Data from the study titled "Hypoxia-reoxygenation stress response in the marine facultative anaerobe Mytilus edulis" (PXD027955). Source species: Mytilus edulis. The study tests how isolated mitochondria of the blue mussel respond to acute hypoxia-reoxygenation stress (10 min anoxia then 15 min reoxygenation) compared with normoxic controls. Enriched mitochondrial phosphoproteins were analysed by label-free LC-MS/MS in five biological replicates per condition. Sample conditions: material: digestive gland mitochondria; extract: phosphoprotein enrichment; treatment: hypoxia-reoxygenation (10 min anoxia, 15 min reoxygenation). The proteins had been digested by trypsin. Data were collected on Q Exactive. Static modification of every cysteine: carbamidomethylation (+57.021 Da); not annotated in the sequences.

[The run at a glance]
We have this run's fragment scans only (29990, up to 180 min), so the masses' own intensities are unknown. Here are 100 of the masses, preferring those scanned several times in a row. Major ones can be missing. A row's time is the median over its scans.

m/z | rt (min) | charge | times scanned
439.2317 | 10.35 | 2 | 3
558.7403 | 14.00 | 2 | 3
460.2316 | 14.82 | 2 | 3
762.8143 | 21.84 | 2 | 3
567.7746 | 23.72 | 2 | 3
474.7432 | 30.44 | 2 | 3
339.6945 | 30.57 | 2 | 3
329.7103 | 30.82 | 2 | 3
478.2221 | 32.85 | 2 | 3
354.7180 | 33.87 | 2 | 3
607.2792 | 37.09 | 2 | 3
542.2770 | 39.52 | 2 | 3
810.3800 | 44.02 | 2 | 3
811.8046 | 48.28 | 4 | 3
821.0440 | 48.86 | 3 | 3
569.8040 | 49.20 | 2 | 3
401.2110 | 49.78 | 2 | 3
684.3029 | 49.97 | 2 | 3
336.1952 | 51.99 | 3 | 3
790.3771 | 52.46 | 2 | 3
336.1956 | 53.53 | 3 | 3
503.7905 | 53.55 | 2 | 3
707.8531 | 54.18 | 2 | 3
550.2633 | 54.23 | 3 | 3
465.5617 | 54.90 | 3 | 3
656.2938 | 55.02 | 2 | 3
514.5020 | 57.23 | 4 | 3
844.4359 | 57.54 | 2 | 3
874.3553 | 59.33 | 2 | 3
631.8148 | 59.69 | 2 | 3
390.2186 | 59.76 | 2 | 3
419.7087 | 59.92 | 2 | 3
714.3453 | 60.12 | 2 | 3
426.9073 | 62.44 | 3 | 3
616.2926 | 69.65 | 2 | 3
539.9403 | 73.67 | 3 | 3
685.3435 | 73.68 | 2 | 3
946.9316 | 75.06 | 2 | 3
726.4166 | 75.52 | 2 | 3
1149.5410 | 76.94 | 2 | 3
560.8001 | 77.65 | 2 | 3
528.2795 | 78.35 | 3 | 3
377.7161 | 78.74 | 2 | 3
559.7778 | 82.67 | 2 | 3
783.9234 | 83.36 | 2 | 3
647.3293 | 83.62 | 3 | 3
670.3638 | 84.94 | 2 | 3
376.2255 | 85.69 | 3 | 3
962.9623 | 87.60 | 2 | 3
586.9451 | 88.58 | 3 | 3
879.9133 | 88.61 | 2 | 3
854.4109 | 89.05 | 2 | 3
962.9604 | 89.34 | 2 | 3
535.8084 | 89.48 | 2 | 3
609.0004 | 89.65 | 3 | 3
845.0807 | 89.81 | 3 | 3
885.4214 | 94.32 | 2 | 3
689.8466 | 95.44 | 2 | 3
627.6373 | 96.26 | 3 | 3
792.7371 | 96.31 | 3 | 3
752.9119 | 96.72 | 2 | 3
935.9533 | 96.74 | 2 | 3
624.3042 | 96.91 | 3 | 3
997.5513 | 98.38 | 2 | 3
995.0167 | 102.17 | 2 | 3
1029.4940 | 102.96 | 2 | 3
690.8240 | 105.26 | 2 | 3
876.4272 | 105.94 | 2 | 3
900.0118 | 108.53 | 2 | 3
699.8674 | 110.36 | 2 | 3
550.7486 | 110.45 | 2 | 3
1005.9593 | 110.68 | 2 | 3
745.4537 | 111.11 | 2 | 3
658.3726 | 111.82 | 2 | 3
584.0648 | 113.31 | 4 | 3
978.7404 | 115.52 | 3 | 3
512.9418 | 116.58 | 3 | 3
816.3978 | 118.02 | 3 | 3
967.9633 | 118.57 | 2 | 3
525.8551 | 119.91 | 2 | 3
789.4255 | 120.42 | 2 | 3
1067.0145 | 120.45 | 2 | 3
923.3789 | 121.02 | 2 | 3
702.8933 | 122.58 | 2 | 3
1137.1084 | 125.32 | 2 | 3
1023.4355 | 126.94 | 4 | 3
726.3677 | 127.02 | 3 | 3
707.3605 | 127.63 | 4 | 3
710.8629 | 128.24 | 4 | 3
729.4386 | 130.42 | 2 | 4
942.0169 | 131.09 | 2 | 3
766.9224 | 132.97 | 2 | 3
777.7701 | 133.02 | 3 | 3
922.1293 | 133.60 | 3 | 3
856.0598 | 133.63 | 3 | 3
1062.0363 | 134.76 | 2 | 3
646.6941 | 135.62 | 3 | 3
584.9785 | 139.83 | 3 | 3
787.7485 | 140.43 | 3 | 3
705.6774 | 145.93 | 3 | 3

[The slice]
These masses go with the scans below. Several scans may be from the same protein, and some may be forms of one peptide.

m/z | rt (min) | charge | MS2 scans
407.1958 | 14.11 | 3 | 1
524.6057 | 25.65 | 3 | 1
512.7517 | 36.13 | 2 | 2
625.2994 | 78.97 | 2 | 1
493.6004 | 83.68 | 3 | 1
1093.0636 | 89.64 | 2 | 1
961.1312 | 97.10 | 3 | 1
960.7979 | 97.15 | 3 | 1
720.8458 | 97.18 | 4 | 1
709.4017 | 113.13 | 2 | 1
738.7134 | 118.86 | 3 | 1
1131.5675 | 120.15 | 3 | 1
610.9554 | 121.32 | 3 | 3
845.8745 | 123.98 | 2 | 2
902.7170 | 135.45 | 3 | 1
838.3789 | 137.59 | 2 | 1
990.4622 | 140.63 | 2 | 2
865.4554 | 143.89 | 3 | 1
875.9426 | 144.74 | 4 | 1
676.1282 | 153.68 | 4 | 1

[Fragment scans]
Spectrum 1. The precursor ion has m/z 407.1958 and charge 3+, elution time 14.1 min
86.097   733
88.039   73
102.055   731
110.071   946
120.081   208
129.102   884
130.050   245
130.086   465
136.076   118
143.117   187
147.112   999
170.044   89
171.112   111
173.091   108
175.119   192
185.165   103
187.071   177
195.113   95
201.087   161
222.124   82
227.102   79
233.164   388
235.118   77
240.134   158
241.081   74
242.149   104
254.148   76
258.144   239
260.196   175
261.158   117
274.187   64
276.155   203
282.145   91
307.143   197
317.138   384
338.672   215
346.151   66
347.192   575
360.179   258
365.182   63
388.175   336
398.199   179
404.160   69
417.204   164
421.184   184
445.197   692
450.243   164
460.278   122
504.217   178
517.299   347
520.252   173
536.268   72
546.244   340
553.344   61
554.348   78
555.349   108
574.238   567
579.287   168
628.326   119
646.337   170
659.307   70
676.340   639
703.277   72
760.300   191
Interpretation: RCAGEEGIAEK
Estimated confidence: firm
Fragment assignments:
147.112 y1
129.102 y1-H2O
86.097 immonium L/I
102.055 immonium E
445.197 b4
347.192 y3
574.238 b5
130.086 y1-NH3
317.138 b2
517.299 y5
546.244 a5
388.175 b3
360.179 a3
258.144 y2-H2O
276.155 y2
760.300 b7
143.117 int. GI-CO
187.071 int. GE
646.337 y6
417.204 a4
201.087 int. AE
460.278 y4
628.326 y6-H2O
171.112 int. GI
173.091 int. AE-CO
242.149 int. GIA
703.277 b6

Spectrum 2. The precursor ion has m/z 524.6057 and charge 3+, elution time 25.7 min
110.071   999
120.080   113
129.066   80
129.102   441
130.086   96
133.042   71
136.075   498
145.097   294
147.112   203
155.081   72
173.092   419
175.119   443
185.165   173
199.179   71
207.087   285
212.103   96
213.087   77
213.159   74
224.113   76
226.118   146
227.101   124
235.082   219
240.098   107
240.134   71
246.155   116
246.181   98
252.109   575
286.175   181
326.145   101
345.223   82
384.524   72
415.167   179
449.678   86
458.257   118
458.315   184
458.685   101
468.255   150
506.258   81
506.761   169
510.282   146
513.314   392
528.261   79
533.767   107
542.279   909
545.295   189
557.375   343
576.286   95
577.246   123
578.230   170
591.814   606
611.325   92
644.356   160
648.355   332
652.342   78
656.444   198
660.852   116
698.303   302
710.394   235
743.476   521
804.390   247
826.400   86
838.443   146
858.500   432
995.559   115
Interpretation: HNPNNHDSVVLVAR
Estimated confidence: firm
Fragment assignments:
110.071 immonium H
252.109 b2
743.476 y7
175.119 y1
858.500 y8
557.375 y5
235.082 b2-NH3
656.444 y6
286.175 int. SVV
415.167 b7++
578.230 int. PNNHD
577.246 b5
246.155 y2
660.852 y12++
995.559 y9
458.685 b8++
326.145 int. NPN
449.678 b8-H2O++
345.223 y3
652.342 y12-NH3++
224.113 a2

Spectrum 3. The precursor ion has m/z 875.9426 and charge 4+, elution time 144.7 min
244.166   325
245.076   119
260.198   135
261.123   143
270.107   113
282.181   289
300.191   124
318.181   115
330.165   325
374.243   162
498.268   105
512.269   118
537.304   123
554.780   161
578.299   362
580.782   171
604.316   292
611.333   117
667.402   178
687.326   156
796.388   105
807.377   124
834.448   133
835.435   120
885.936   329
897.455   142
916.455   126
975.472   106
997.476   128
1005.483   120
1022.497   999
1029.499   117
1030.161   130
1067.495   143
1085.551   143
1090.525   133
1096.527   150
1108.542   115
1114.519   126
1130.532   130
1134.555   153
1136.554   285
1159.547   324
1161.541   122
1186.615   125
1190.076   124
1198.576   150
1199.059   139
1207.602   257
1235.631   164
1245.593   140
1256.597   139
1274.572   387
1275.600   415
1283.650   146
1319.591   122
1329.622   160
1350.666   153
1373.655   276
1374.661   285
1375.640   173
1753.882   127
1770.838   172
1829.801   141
Interpretation: VLSLTDLVFNHTATDTPWIVDHPECVYNLK with an M+3 precursor
Estimated confidence: fair
Also possible: VLSLTDLVFN[+0.9840]HTATDTPWIVDHPECVYNLK with an M+2 precursor [speculative]
Fragment assignments for the leading candidate:
1022.497 y8
1274.572 y10
330.165 int. LTD
1159.547 y9
282.181 b3-H2O
1374.661 y11 M+1
1373.655 y11
374.243 y3
687.326 y11++
1198.576 y20++
1256.597 y10-H2O
260.198 y2
300.191 b3
1190.076 y20-NH3++
537.304 y4
1005.483 y8-NH3
611.333 b6-H2O
796.388 y6
498.268 int. TPWI

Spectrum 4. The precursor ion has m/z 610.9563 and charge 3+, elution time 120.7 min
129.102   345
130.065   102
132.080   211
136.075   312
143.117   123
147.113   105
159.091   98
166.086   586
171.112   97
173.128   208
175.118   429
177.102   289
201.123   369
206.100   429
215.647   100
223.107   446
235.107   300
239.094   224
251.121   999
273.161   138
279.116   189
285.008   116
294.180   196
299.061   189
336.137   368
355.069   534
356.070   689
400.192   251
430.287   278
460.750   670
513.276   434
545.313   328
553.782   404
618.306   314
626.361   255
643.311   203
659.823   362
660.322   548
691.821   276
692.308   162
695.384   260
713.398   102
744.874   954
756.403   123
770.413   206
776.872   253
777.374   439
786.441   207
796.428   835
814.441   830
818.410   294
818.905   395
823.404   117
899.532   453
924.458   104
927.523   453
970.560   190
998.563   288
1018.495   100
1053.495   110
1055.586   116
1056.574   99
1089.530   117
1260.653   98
Interpretation: MFGLM[+15.9949]EADFLDDVRR
Estimated confidence: firm
Fragment assignments:
251.121 a2
744.874 y13-CH4SO++
460.750 y7++
660.322 y11-CH4SO++ M+1
777.374 y13++ M+1
175.118 y1
553.782 y9++
336.137 b3
659.823 y11-CH4SO++
545.313 y4
618.306 y10++
430.287 y3
691.821 y11++
776.872 y13++
643.311 y5-NH3
279.116 b2
273.161 y4++
756.403 y6-NH3
1089.530 y9-NH3
215.647 y3++
1018.495 y8-NH3

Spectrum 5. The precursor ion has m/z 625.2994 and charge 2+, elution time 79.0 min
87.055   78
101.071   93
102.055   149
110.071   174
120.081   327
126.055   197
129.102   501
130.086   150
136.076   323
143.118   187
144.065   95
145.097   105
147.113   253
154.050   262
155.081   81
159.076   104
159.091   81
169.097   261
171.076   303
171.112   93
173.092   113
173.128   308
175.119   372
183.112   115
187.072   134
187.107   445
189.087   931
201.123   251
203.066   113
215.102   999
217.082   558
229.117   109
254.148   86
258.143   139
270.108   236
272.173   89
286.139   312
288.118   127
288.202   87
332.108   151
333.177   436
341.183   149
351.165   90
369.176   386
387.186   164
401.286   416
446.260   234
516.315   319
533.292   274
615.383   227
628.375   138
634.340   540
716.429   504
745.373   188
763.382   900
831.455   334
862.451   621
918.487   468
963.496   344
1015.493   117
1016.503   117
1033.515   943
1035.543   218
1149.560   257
Interpretation: SEDSDTVDLLR
Estimated confidence: firm
Fragment assignments:
1033.515 y9
189.087 a2
217.082 b2
716.429 y6
918.487 y8
401.286 y3
175.119 y1
831.455 y7
516.315 y4
615.383 y5
332.108 b3
102.055 immonium E
288.202 y2
Probable second peptide in the scan: VDATVETSLGEK, 2+, precursor 624.82. Ions: y1 147.113, b2 215.102, b3 286.139, y3 333.177, b4 387.186, y4 446.260, y5 533.292, y6 634.340, y7 763.382, y8 862.451, y9 963.496, y11 1149.560

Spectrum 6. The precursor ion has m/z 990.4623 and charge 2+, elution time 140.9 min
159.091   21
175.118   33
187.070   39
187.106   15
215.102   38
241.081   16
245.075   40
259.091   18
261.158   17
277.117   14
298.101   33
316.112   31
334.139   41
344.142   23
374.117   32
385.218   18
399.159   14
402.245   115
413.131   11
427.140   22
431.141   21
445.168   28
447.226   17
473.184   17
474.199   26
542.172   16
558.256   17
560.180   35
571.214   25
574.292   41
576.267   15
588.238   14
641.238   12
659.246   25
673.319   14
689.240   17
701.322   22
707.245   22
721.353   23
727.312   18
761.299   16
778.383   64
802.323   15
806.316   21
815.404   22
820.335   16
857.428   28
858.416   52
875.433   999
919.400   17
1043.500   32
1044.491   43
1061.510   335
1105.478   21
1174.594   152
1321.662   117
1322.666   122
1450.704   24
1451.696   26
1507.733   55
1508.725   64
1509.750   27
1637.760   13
Interpretation: VDEEGEFLWPGFGDNIR
Estimated confidence: firm
Fragment assignments:
875.433 y8
1061.510 y9
1174.594 y10
1322.666 y11 M+1
1321.662 y11
402.245 y3
1508.725 y13 M+1
778.383 y7
1507.733 y13
1044.491 y9-NH3
334.139 int. GEF
574.292 y5
245.075 int. DE
187.070 int. EG
215.102 b2
175.118 y1
298.101 int. EEG-H2O
374.117 int. DEE
1043.500 y9-H2O
316.112 int. EEG
857.428 y8-H2O
1451.696 y12 M+1
474.199 int. PGFGD
659.246 b6
1450.704 y12
721.353 y6
344.142 b3
159.091 immonium W
806.316 b7
431.141 int. DEEG
1105.478 b9
385.218 y3-NH3
259.091 int. EE
261.158 int. FL
473.184 b4
919.400 b8
241.081 int. EE-H2O
187.106 a2
588.238 int. PGFGDN
277.117 int. EF
641.238 b6-H2O

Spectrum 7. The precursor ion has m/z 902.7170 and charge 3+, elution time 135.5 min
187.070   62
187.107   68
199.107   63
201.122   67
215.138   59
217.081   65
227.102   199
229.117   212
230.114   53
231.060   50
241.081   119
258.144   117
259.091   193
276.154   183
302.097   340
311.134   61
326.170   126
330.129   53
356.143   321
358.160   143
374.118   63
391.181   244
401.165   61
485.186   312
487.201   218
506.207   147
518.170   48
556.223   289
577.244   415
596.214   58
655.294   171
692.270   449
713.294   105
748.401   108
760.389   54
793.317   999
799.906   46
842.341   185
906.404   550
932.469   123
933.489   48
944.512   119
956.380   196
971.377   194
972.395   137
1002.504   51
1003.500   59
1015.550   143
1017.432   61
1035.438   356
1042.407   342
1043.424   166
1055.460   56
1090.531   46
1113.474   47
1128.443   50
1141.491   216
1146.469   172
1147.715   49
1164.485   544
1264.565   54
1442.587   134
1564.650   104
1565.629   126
Interpretation: no reliable match

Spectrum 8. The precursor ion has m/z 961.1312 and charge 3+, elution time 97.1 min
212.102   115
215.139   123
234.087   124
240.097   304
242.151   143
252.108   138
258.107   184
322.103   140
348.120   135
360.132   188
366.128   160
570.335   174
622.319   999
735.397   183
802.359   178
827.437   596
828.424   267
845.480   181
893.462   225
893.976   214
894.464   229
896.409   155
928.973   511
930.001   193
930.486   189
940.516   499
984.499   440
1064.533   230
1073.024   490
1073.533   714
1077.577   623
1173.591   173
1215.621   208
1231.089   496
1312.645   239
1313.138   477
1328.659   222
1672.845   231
Interpretation: EQYDSLCQALTSGVNHHLQENPAIR with an M+1 precursor
Estimated confidence: fair
Also possible: EQYDSLCQ[+0.9840]ALTSGVNHHLQENPAIR [speculative]
Fragment assignments for the leading candidate:
1073.533 y19++ M+1
1077.577 y9
827.437 y7
928.973 y17++
940.516 y8
1073.024 y19++
984.499 y18-NH3++
240.097 b2-H2O
828.424 y15-NH3++
1672.845 y15
1064.533 y19-NH3++
893.462 y16++
1328.659 y11
360.132 int. CQA
258.107 b2
570.335 y5
366.128 int. YDS
242.151 int. LQ
252.108 int. NH
348.120 int. YDS-H2O
215.139 int. LT
212.102 int. NP

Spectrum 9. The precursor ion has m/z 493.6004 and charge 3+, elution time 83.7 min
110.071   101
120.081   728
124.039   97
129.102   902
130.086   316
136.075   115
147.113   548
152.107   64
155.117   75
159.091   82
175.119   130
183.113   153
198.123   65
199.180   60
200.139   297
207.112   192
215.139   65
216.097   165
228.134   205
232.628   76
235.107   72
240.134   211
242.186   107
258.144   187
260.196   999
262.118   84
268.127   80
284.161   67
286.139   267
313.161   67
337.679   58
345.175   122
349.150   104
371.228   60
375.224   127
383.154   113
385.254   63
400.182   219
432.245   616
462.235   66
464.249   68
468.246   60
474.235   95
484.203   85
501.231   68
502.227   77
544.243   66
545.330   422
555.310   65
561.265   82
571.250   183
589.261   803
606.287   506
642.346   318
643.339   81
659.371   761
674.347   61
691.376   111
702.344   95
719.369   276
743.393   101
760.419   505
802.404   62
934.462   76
Interpretation: KESFNLTNLGDLK
Estimated confidence: firm
Fragment assignments:
260.196 y2
129.102 y1-H2O
589.261 b5-NH3
659.371 y6
120.081 immonium F
432.245 y4
147.113 y1
606.287 b5
760.419 y7
545.330 y5
642.346 y6-NH3
130.086 y1-NH3
200.139 int. NL-CO
719.369 b6
286.139 int. LGD
400.182 int. NLGD
240.134 b2-H2O
228.134 int. NL
207.112 int. SF-CO
258.144 b2
216.097 int. TN
375.224 y3
345.175 b3
691.376 a6
242.186 y2-H2O
349.150 int. SFN
743.393 y7-NH3
474.235 b4-H2O
702.344 b6-NH3
262.118 int. FN
934.462 b8
235.107 int. SF
462.235 int. SFNL
215.139 int. LT
802.404 b7-H2O

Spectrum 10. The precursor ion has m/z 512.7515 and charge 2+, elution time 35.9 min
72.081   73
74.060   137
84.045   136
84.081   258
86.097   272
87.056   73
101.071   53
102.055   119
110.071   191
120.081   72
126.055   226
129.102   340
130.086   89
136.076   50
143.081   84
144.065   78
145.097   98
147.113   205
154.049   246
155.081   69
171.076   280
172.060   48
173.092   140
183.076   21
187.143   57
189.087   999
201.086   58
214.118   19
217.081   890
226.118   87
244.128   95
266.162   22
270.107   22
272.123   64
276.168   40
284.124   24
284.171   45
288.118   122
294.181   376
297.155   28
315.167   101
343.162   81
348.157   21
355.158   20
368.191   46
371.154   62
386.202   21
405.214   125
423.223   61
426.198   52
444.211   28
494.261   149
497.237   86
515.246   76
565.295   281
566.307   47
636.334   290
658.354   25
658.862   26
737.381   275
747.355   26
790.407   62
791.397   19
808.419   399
Interpretation: SEATAAAEFK
Estimated confidence: firm
Fragment assignments:
189.087 a2
217.081 b2
808.419 y8
294.181 y2
129.102 y1-H2O
636.334 y6
565.295 y5
737.381 y7
84.081 immonium K-NH3
147.113 y1
494.261 y4
173.092 int. AT
74.060 immonium T
84.045 immonium E-H2O
405.214 y3-H2O
288.118 b3
102.055 immonium E
315.167 int. ATAA
145.097 int. AT-CO
244.128 int. ATA
130.086 y1-NH3
226.118 int. ATA-H2O
143.081 int. AA
343.162 int. AAAE
120.081 immonium F
155.081 int. AT-H2O
272.123 int. AAE
790.407 y8-H2O
371.154 b4-H2O
423.223 y3
201.086 int. EA
276.168 y2-H2O
270.107 b3-H2O
348.157 int. AEF
183.076 int. EA-H2O
791.397 y8-NH3
214.118 int. AAA

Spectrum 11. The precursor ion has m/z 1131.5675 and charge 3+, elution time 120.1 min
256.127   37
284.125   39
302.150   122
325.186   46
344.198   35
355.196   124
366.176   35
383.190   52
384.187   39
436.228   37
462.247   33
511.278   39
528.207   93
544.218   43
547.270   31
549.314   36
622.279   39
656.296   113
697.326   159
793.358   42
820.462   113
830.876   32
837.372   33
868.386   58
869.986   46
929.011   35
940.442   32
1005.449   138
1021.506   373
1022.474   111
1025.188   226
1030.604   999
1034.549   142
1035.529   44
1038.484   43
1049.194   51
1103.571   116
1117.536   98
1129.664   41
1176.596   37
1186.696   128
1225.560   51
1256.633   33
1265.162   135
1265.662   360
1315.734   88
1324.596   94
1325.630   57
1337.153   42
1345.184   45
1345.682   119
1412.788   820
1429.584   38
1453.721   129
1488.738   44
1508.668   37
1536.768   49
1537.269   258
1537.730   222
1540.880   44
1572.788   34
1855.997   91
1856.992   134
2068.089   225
Interpretation: FTAPASQCPNIHPDWEKPEGVPISAIIFGGR with an M+1 precursor
Estimated confidence: tentative
Also possible: FTAPASQCPN[+0.9840]IHPDWEKPEGVPISAIIFGGR [speculative]; FTAPASQ[+0.9840]CPNIHPDWEKPEGVPISAIIFGGR [speculative]
Fragment assignments for the leading candidate:
1030.604 y10
1412.788 y14
1265.662 y23++ M+1
1537.269 y28++ M+1
2068.089 y19
1034.549 y19++
1265.162 y23++
1856.992 y17 M+1
1186.696 y12
355.196 int. EKP
302.150 b3-H2O
1345.682 y24++ M+1
820.462 y8
1324.596 b12
528.207 int. PDWE
1855.997 y17
1315.734 y13
383.190 int. PEGV
1536.768 y28++
325.186 int. PNI
1345.184 y24++
1540.880 y15
544.218 int. PASQC
1129.664 y11
384.187 int. PASQ
284.125 int. PEG
256.127 int. PAS
436.228 y4
549.314 y5
1256.633 y23-NH3++
462.247 int. PNIH

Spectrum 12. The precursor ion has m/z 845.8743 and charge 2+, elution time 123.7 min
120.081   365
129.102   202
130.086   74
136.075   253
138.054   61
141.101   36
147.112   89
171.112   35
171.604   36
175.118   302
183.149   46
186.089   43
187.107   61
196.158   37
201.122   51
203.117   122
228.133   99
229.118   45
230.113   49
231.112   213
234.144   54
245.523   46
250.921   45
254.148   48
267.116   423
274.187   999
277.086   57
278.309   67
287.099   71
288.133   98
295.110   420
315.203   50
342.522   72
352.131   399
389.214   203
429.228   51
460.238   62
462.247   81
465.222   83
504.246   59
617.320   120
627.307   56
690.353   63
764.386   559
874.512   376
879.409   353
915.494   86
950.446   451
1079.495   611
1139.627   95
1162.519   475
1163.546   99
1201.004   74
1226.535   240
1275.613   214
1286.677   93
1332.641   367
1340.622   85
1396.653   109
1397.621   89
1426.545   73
Interpretation: M[+15.9949]FGLM[+15.9949]EADFLDDVR
Estimated confidence: firm
Fragment assignments:
274.187 y2
1079.495 y9
764.386 y6
950.446 y8
267.116 a2
295.110 b2
352.131 b3
1332.641 y12-CH4SO
120.081 immonium F
879.409 y7
175.118 y1
1226.535 y10
1275.613 y11-CH4SO
231.112 b2-CH4SO
389.214 y3
617.320 y5
1396.653 y12
288.133 b3-CH4SO
465.222 b4
504.246 y4
277.086 int. M[+15.9949]E
201.122 int. LD-CO
229.118 int. LD
171.112 int. GL

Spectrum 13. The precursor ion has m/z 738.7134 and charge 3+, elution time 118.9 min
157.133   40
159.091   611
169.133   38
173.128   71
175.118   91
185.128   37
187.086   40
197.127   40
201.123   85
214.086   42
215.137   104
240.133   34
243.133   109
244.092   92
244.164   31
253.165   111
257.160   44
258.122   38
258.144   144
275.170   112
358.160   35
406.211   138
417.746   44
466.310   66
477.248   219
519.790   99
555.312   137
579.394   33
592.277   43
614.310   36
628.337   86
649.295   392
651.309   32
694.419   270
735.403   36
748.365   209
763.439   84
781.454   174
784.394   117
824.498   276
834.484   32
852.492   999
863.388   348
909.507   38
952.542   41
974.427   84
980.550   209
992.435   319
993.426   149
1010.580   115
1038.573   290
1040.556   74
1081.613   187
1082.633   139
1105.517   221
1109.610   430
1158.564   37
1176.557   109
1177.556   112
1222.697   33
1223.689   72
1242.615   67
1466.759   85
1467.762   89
Interpretation: IRPVIDSAWALEDVGDAMQK
Estimated confidence: firm
Fragment assignments:
852.492 b8
159.091 immonium W
1109.610 b10
649.295 y6
863.388 y8
992.435 y9
1038.573 b9
824.498 a8
694.419 b6
1105.517 y10
477.248 y4
748.365 y7
1081.613 a10
781.454 b7
258.144 y2-NH3
406.211 y3
555.312 b10++
1010.580 a9
1177.556 y11 M+1
275.170 y2
253.165 b2-NH3
1176.557 y11
243.133 int. LE
215.137 int. LE-CO
519.790 b9++
244.092 int. GDA
175.118 b3-H2O++
1467.762 b13 M+1
1466.759 b13
763.439 b7-H2O
974.427 y9-H2O
466.310 b4
417.746 b8-H2O++
257.160 y2-H2O
592.277 y5
157.133 int. AL-CO
197.127 int. PV
258.122 int. AW
169.133 int. PV-CO
185.128 int. AL
358.160 int. LED
579.394 b5
1222.697 b11
834.484 b8-H2O

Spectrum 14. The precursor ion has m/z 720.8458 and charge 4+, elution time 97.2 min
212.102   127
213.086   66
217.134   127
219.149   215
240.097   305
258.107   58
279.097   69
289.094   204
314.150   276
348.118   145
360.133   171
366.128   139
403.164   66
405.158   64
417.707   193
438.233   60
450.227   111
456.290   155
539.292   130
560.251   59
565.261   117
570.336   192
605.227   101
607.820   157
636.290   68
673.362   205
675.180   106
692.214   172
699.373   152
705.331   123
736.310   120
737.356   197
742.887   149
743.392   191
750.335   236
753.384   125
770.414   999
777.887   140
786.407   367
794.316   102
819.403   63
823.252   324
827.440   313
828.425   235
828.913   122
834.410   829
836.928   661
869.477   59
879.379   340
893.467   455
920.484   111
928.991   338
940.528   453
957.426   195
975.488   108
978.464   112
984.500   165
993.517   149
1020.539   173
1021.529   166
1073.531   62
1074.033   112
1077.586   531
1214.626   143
Interpretation: EQYDSLCQALTSGVNHHLQENPAIR
Estimated confidence: firm
Fragment assignments:
836.928 y15++
1077.586 y9
893.467 y16++
940.528 y8
786.407 y14++
928.991 y17++
827.440 y7
240.097 b2-H2O
828.425 y15-NH3++
289.094 int. CQ
570.336 y5
743.392 y13++ M+1
360.133 int. CQA
984.500 y18-NH3++
607.820 y10++
456.290 y4
699.373 y6
742.887 y13++
348.118 int. YDS-H2O
1214.626 y10
777.887 y14-NH3++
366.128 int. YDS
539.292 y9++
212.102 int. NP
753.384 y20+++
736.310 b6
920.484 y17-NH3++
605.227 b5-H2O
279.097 int. YD
403.164 b3-H2O
258.107 b2

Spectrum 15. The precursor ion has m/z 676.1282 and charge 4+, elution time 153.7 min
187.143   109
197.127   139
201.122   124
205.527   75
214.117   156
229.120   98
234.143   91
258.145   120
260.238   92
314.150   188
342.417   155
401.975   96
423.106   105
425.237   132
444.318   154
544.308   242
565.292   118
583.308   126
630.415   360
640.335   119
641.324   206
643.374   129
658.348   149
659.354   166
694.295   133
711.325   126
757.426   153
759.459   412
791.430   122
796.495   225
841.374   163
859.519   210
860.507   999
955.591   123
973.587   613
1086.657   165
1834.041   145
Interpretation: VNPFSLVPVLNDDGFILTESVAILK with an M+1 precursor
Estimated confidence: good
Fragment assignments:
860.507 y8
973.587 y9
759.459 y7
630.415 y6
544.308 int. PFSLV
641.324 b6-NH3
659.354 b6 M+1
1086.657 y10
214.117 b2
444.318 y4
757.426 b7
658.348 b6
197.127 int. VP
201.122 int. SL
955.591 y9-H2O
258.145 int. SVA
640.335 b6-H2O
187.143 y3++

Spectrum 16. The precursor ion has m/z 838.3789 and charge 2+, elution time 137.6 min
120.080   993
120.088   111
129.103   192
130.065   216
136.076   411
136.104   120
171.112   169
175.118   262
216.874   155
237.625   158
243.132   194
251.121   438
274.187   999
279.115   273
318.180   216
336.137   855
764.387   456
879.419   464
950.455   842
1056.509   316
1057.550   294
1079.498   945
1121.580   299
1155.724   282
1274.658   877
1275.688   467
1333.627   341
Interpretation: MFGLM[+15.9949]EADFLDDVR with an M+1 precursor
Estimated confidence: firm
Fragment assignments:
274.187 y2
120.080 immonium F
1079.498 y9
336.137 b3
950.455 y8
879.419 y7
764.387 y6
251.121 a2
279.115 b2
175.118 y1
318.180 int. FGL
171.112 int. GL

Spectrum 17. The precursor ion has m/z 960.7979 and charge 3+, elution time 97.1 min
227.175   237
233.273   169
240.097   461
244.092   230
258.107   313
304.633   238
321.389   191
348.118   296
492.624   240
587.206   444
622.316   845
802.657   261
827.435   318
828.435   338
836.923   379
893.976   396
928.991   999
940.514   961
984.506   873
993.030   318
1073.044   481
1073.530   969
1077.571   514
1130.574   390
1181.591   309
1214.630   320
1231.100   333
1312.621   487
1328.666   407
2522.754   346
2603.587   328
The same neutral mass as scan 14, in a different charge state and at about the same time. Shared peaks include that scan's b2, y7, y8, y9, y10, y15++ and y17++.
Interpretation: EQYDSLCQALTSGVNHHLQENPAIR
Estimated confidence: good
Fragment assignments:
928.991 y17++
940.514 y8
984.506 y18-NH3++
1077.571 y9
1073.044 y19++
240.097 b2-H2O
1328.666 y11
836.923 y15++
828.435 y7 M+1
1214.630 y10
827.435 y7
993.030 y18++
258.107 b2
244.092 int. EN

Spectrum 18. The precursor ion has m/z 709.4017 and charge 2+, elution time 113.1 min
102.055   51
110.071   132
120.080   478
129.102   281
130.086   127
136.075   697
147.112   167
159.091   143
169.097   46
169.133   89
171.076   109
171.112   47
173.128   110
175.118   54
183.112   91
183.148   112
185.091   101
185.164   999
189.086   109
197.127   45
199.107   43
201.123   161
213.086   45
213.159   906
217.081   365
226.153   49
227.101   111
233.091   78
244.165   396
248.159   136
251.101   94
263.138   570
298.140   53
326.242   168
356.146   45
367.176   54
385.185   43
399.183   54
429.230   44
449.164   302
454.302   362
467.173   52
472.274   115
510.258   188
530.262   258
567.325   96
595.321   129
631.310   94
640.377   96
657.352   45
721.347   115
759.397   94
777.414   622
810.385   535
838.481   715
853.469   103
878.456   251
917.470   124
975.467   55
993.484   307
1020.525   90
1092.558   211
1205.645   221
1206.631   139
Interpretation: IIVVDTPGLFDTK
Estimated confidence: speculative
Also possible: ILVVDTPGLFDTK [speculative]; LLVVDTPGLFDTK [speculative]; IVIVDTPGLFDTK [speculative]
Fragment assignments for the leading candidate:
777.414 y7
120.080 immonium F
993.484 y9
129.102 y1-H2O
530.262 int. PGLFD
878.456 y8
1092.558 y10
510.258 y4
326.242 b3
147.112 y1
248.159 y2
130.086 y1-NH3
631.310 int. PGLFDT
759.397 y7-H2O
975.467 y9-H2O
Probable second peptide in the scan: TDYSIPTWPLPK, 2+, precursor 709.37. Ions: b2 217.081, y2 244.165, y4 454.302, b4 467.173, y5 640.377, y7 838.481

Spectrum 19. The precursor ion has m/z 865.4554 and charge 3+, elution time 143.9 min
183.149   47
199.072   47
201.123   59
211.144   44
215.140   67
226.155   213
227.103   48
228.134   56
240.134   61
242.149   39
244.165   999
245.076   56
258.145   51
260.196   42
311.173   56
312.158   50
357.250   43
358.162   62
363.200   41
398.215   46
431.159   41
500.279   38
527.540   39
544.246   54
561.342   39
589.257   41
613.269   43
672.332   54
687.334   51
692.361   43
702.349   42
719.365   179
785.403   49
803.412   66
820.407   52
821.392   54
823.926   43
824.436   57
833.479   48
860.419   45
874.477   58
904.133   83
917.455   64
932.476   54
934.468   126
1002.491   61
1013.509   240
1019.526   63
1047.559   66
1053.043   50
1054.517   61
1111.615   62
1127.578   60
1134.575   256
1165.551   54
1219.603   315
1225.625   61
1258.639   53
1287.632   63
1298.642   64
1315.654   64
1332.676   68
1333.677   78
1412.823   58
Compared with scan 9, this peptide measures about 1115.57 Da heavier. Recurring here: scan 9's b2, b6 and b8.
Interpretation: KESFNLTNLGDLKWDELFSIPK
Estimated confidence: firm
Fragment assignments:
244.165 y2
1219.603 b11
1134.575 y9
226.155 y2-H2O
719.365 b6
934.468 b8
1333.677 b12 M+1
1332.676 b12
215.140 int. LT
1047.559 b9
1315.654 b12-NH3
358.162 int. DEL
1002.491 b17++
240.134 b2-H2O
201.123 int. SI
228.134 int. NL
245.076 int. DE
820.407 b7
258.145 b2
833.479 y7
183.149 int. IP-CO
211.144 int. IP
357.250 y3
823.926 b14++
702.349 b6-NH3
589.257 b5-NH3

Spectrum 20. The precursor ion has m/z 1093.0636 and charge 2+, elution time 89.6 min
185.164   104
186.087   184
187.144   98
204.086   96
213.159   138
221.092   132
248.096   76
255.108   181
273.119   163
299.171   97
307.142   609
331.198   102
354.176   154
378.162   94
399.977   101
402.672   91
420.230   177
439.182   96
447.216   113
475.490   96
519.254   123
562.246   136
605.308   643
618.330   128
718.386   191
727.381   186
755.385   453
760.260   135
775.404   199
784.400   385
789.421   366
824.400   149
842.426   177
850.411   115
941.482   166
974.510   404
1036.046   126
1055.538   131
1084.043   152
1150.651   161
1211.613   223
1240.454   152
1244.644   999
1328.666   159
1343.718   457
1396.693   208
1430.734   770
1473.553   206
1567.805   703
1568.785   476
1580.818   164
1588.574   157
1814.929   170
Interpretation: GQSVFVHSVGGGVGQALGQLCK
Estimated confidence: firm
Fragment assignments:
1244.644 y13
1430.734 y15
1567.805 y16
605.308 y5
307.142 y2
1343.718 y14
755.385 b7
974.510 y9
784.400 y16++
789.421 y7
1211.613 b13
1396.693 b15
775.404 y16-H2O++
718.386 y6
186.087 b2
255.108 b3-H2O
842.426 b8
420.230 y3
941.482 b9
1580.818 b17
273.119 b3
354.176 b4-H2O
1084.043 prec-H2O++
824.400 b8-H2O
1055.538 b11
618.330 b6
519.254 b5
299.171 int. LGQ

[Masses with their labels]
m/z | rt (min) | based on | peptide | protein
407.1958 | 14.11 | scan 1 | RCAGEEGIAEK | phosphoenolpyruvate carboxykinase (GTP) (A0A8S3UYT5)
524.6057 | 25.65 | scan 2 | HNPNNHDSVVLVAR | Glycogen debranching enzyme (A0A8S3R488)
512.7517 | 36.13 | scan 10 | SEATAAAEFK | phosphoenolpyruvate carboxykinase (GTP) (A0A8S3UYT5)
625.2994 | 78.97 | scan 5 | SEDSDTVDLLR | GST (A0A8S3QBD4)
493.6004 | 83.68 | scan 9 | KESFNLTNLGDLK | phosphoenolpyruvate carboxykinase (GTP) (A0A8S3UYT5)
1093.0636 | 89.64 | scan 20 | GQSVFVHSVGGGVGQALGQLCK | Synaptic vesicle membrane protein VAT-1,Synaptic vesicle membrane protein VAT-1 homolog-like,Synaptic vesicle membrane protein VAT-1 homolog (A0A8S3VCN7)
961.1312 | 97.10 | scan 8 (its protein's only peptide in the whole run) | EQYDSLCQALTSGVNHHLQENPAIR with an M+1 precursor (uncertain) | Interferon-related developmental regulator 1,Interferon-related developmental regulator 2 (A0A8S3V3P3) (rests on one peptide)
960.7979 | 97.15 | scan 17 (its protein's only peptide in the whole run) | EQYDSLCQALTSGVNHHLQENPAIR | Interferon-related developmental regulator 1,Interferon-related developmental regulator 2 (A0A8S3V3P3) (rests on one peptide)
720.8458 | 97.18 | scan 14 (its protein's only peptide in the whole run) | EQYDSLCQALTSGVNHHLQENPAIR | Interferon-related developmental regulator 1,Interferon-related developmental regulator 2 (A0A8S3V3P3) (rests on one peptide)
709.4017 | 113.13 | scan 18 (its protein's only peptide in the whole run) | IIVVDTPGLFDTK (only a guess) | GTPase IMAP family member 7 (A0A8S3RUM0), if the peptide is right (rests on one peptide)
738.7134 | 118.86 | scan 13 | IRPVIDSAWALEDVGDAMQK | Synaptic vesicle membrane protein VAT-1,Synaptic vesicle membrane protein VAT-1 homolog-like,Synaptic vesicle membrane protein VAT-1 homolog (A0A8S3VCN7)
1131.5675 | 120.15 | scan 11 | FTAPASQCPNIHPDWEKPEGVPISAIIFGGR with an M+1 precursor (uncertain) | phosphoenolpyruvate carboxykinase (GTP) (A0A8S3UYT5)
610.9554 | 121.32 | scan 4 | MFGLM[+15.9949]EADFLDDVRR | Signal peptidase complex catalytic subunit SEC11 (A0A8S3SJ12)
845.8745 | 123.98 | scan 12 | M[+15.9949]FGLM[+15.9949]EADFLDDVR | Signal peptidase complex catalytic subunit SEC11 (A0A8S3SJ12)
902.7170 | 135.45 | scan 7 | not assigned | -
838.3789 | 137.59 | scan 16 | MFGLM[+15.9949]EADFLDDVR with an M+1 precursor | Signal peptidase complex catalytic subunit SEC11 (A0A8S3SJ12)
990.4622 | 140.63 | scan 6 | VDEEGEFLWPGFGDNIR | phosphoenolpyruvate carboxykinase (GTP) (A0A8S3UYT5)
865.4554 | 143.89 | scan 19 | KESFNLTNLGDLKWDELFSIPK | phosphoenolpyruvate carboxykinase (GTP) (A0A8S3UYT5)
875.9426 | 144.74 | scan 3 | VLSLTDLVFNHTATDTPWIVDHPECVYNLK with an M+3 precursor (uncertain) | Glycogen debranching enzyme (A0A8S3R488)
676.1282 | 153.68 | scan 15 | VNPFSLVPVLNDDGFILTESVAILK with an M+1 precursor | GST (A0A8S3QBD4)

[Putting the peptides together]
- Scans 1, 6, 9, 10, 11 and 19: 6 peptides of phosphoenolpyruvate carboxykinase (GTP) (MEDL_62370, A0A8S3UYT5). These scans cover residues 429-459, 485-494, 541-557, 565-575 and 584-605 of its 646 residues.
- Scans 2 and 3: 2 peptides of Glycogen debranching enzyme (MEDL_17032, A0A8S3R488). These scans cover residues 145-174 and 670-683 of its 1491 residues.
- Scans 4, 12 and 16: 2 peptides of Signal peptidase complex catalytic subunit SEC11 (MEDL_33669, A0A8S3SJ12). These scans cover residues 1-15 of its 168 residues.
- Scans 5 and 15: 2 peptides of GST (MEDL_9263, A0A8S3QBD4). These scans cover residues 48-72 and 127-137 of its 231 residues.
- Scans 13 and 20: 2 peptides of Synaptic vesicle membrane protein VAT-1,Synaptic vesicle membrane protein VAT-1 homolog-like,Synaptic vesicle membrane protein VAT-1 homolog (MEDL_63081, A0A8S3VCN7). These scans cover residues 96-117 and 262-281 of its 332 residues.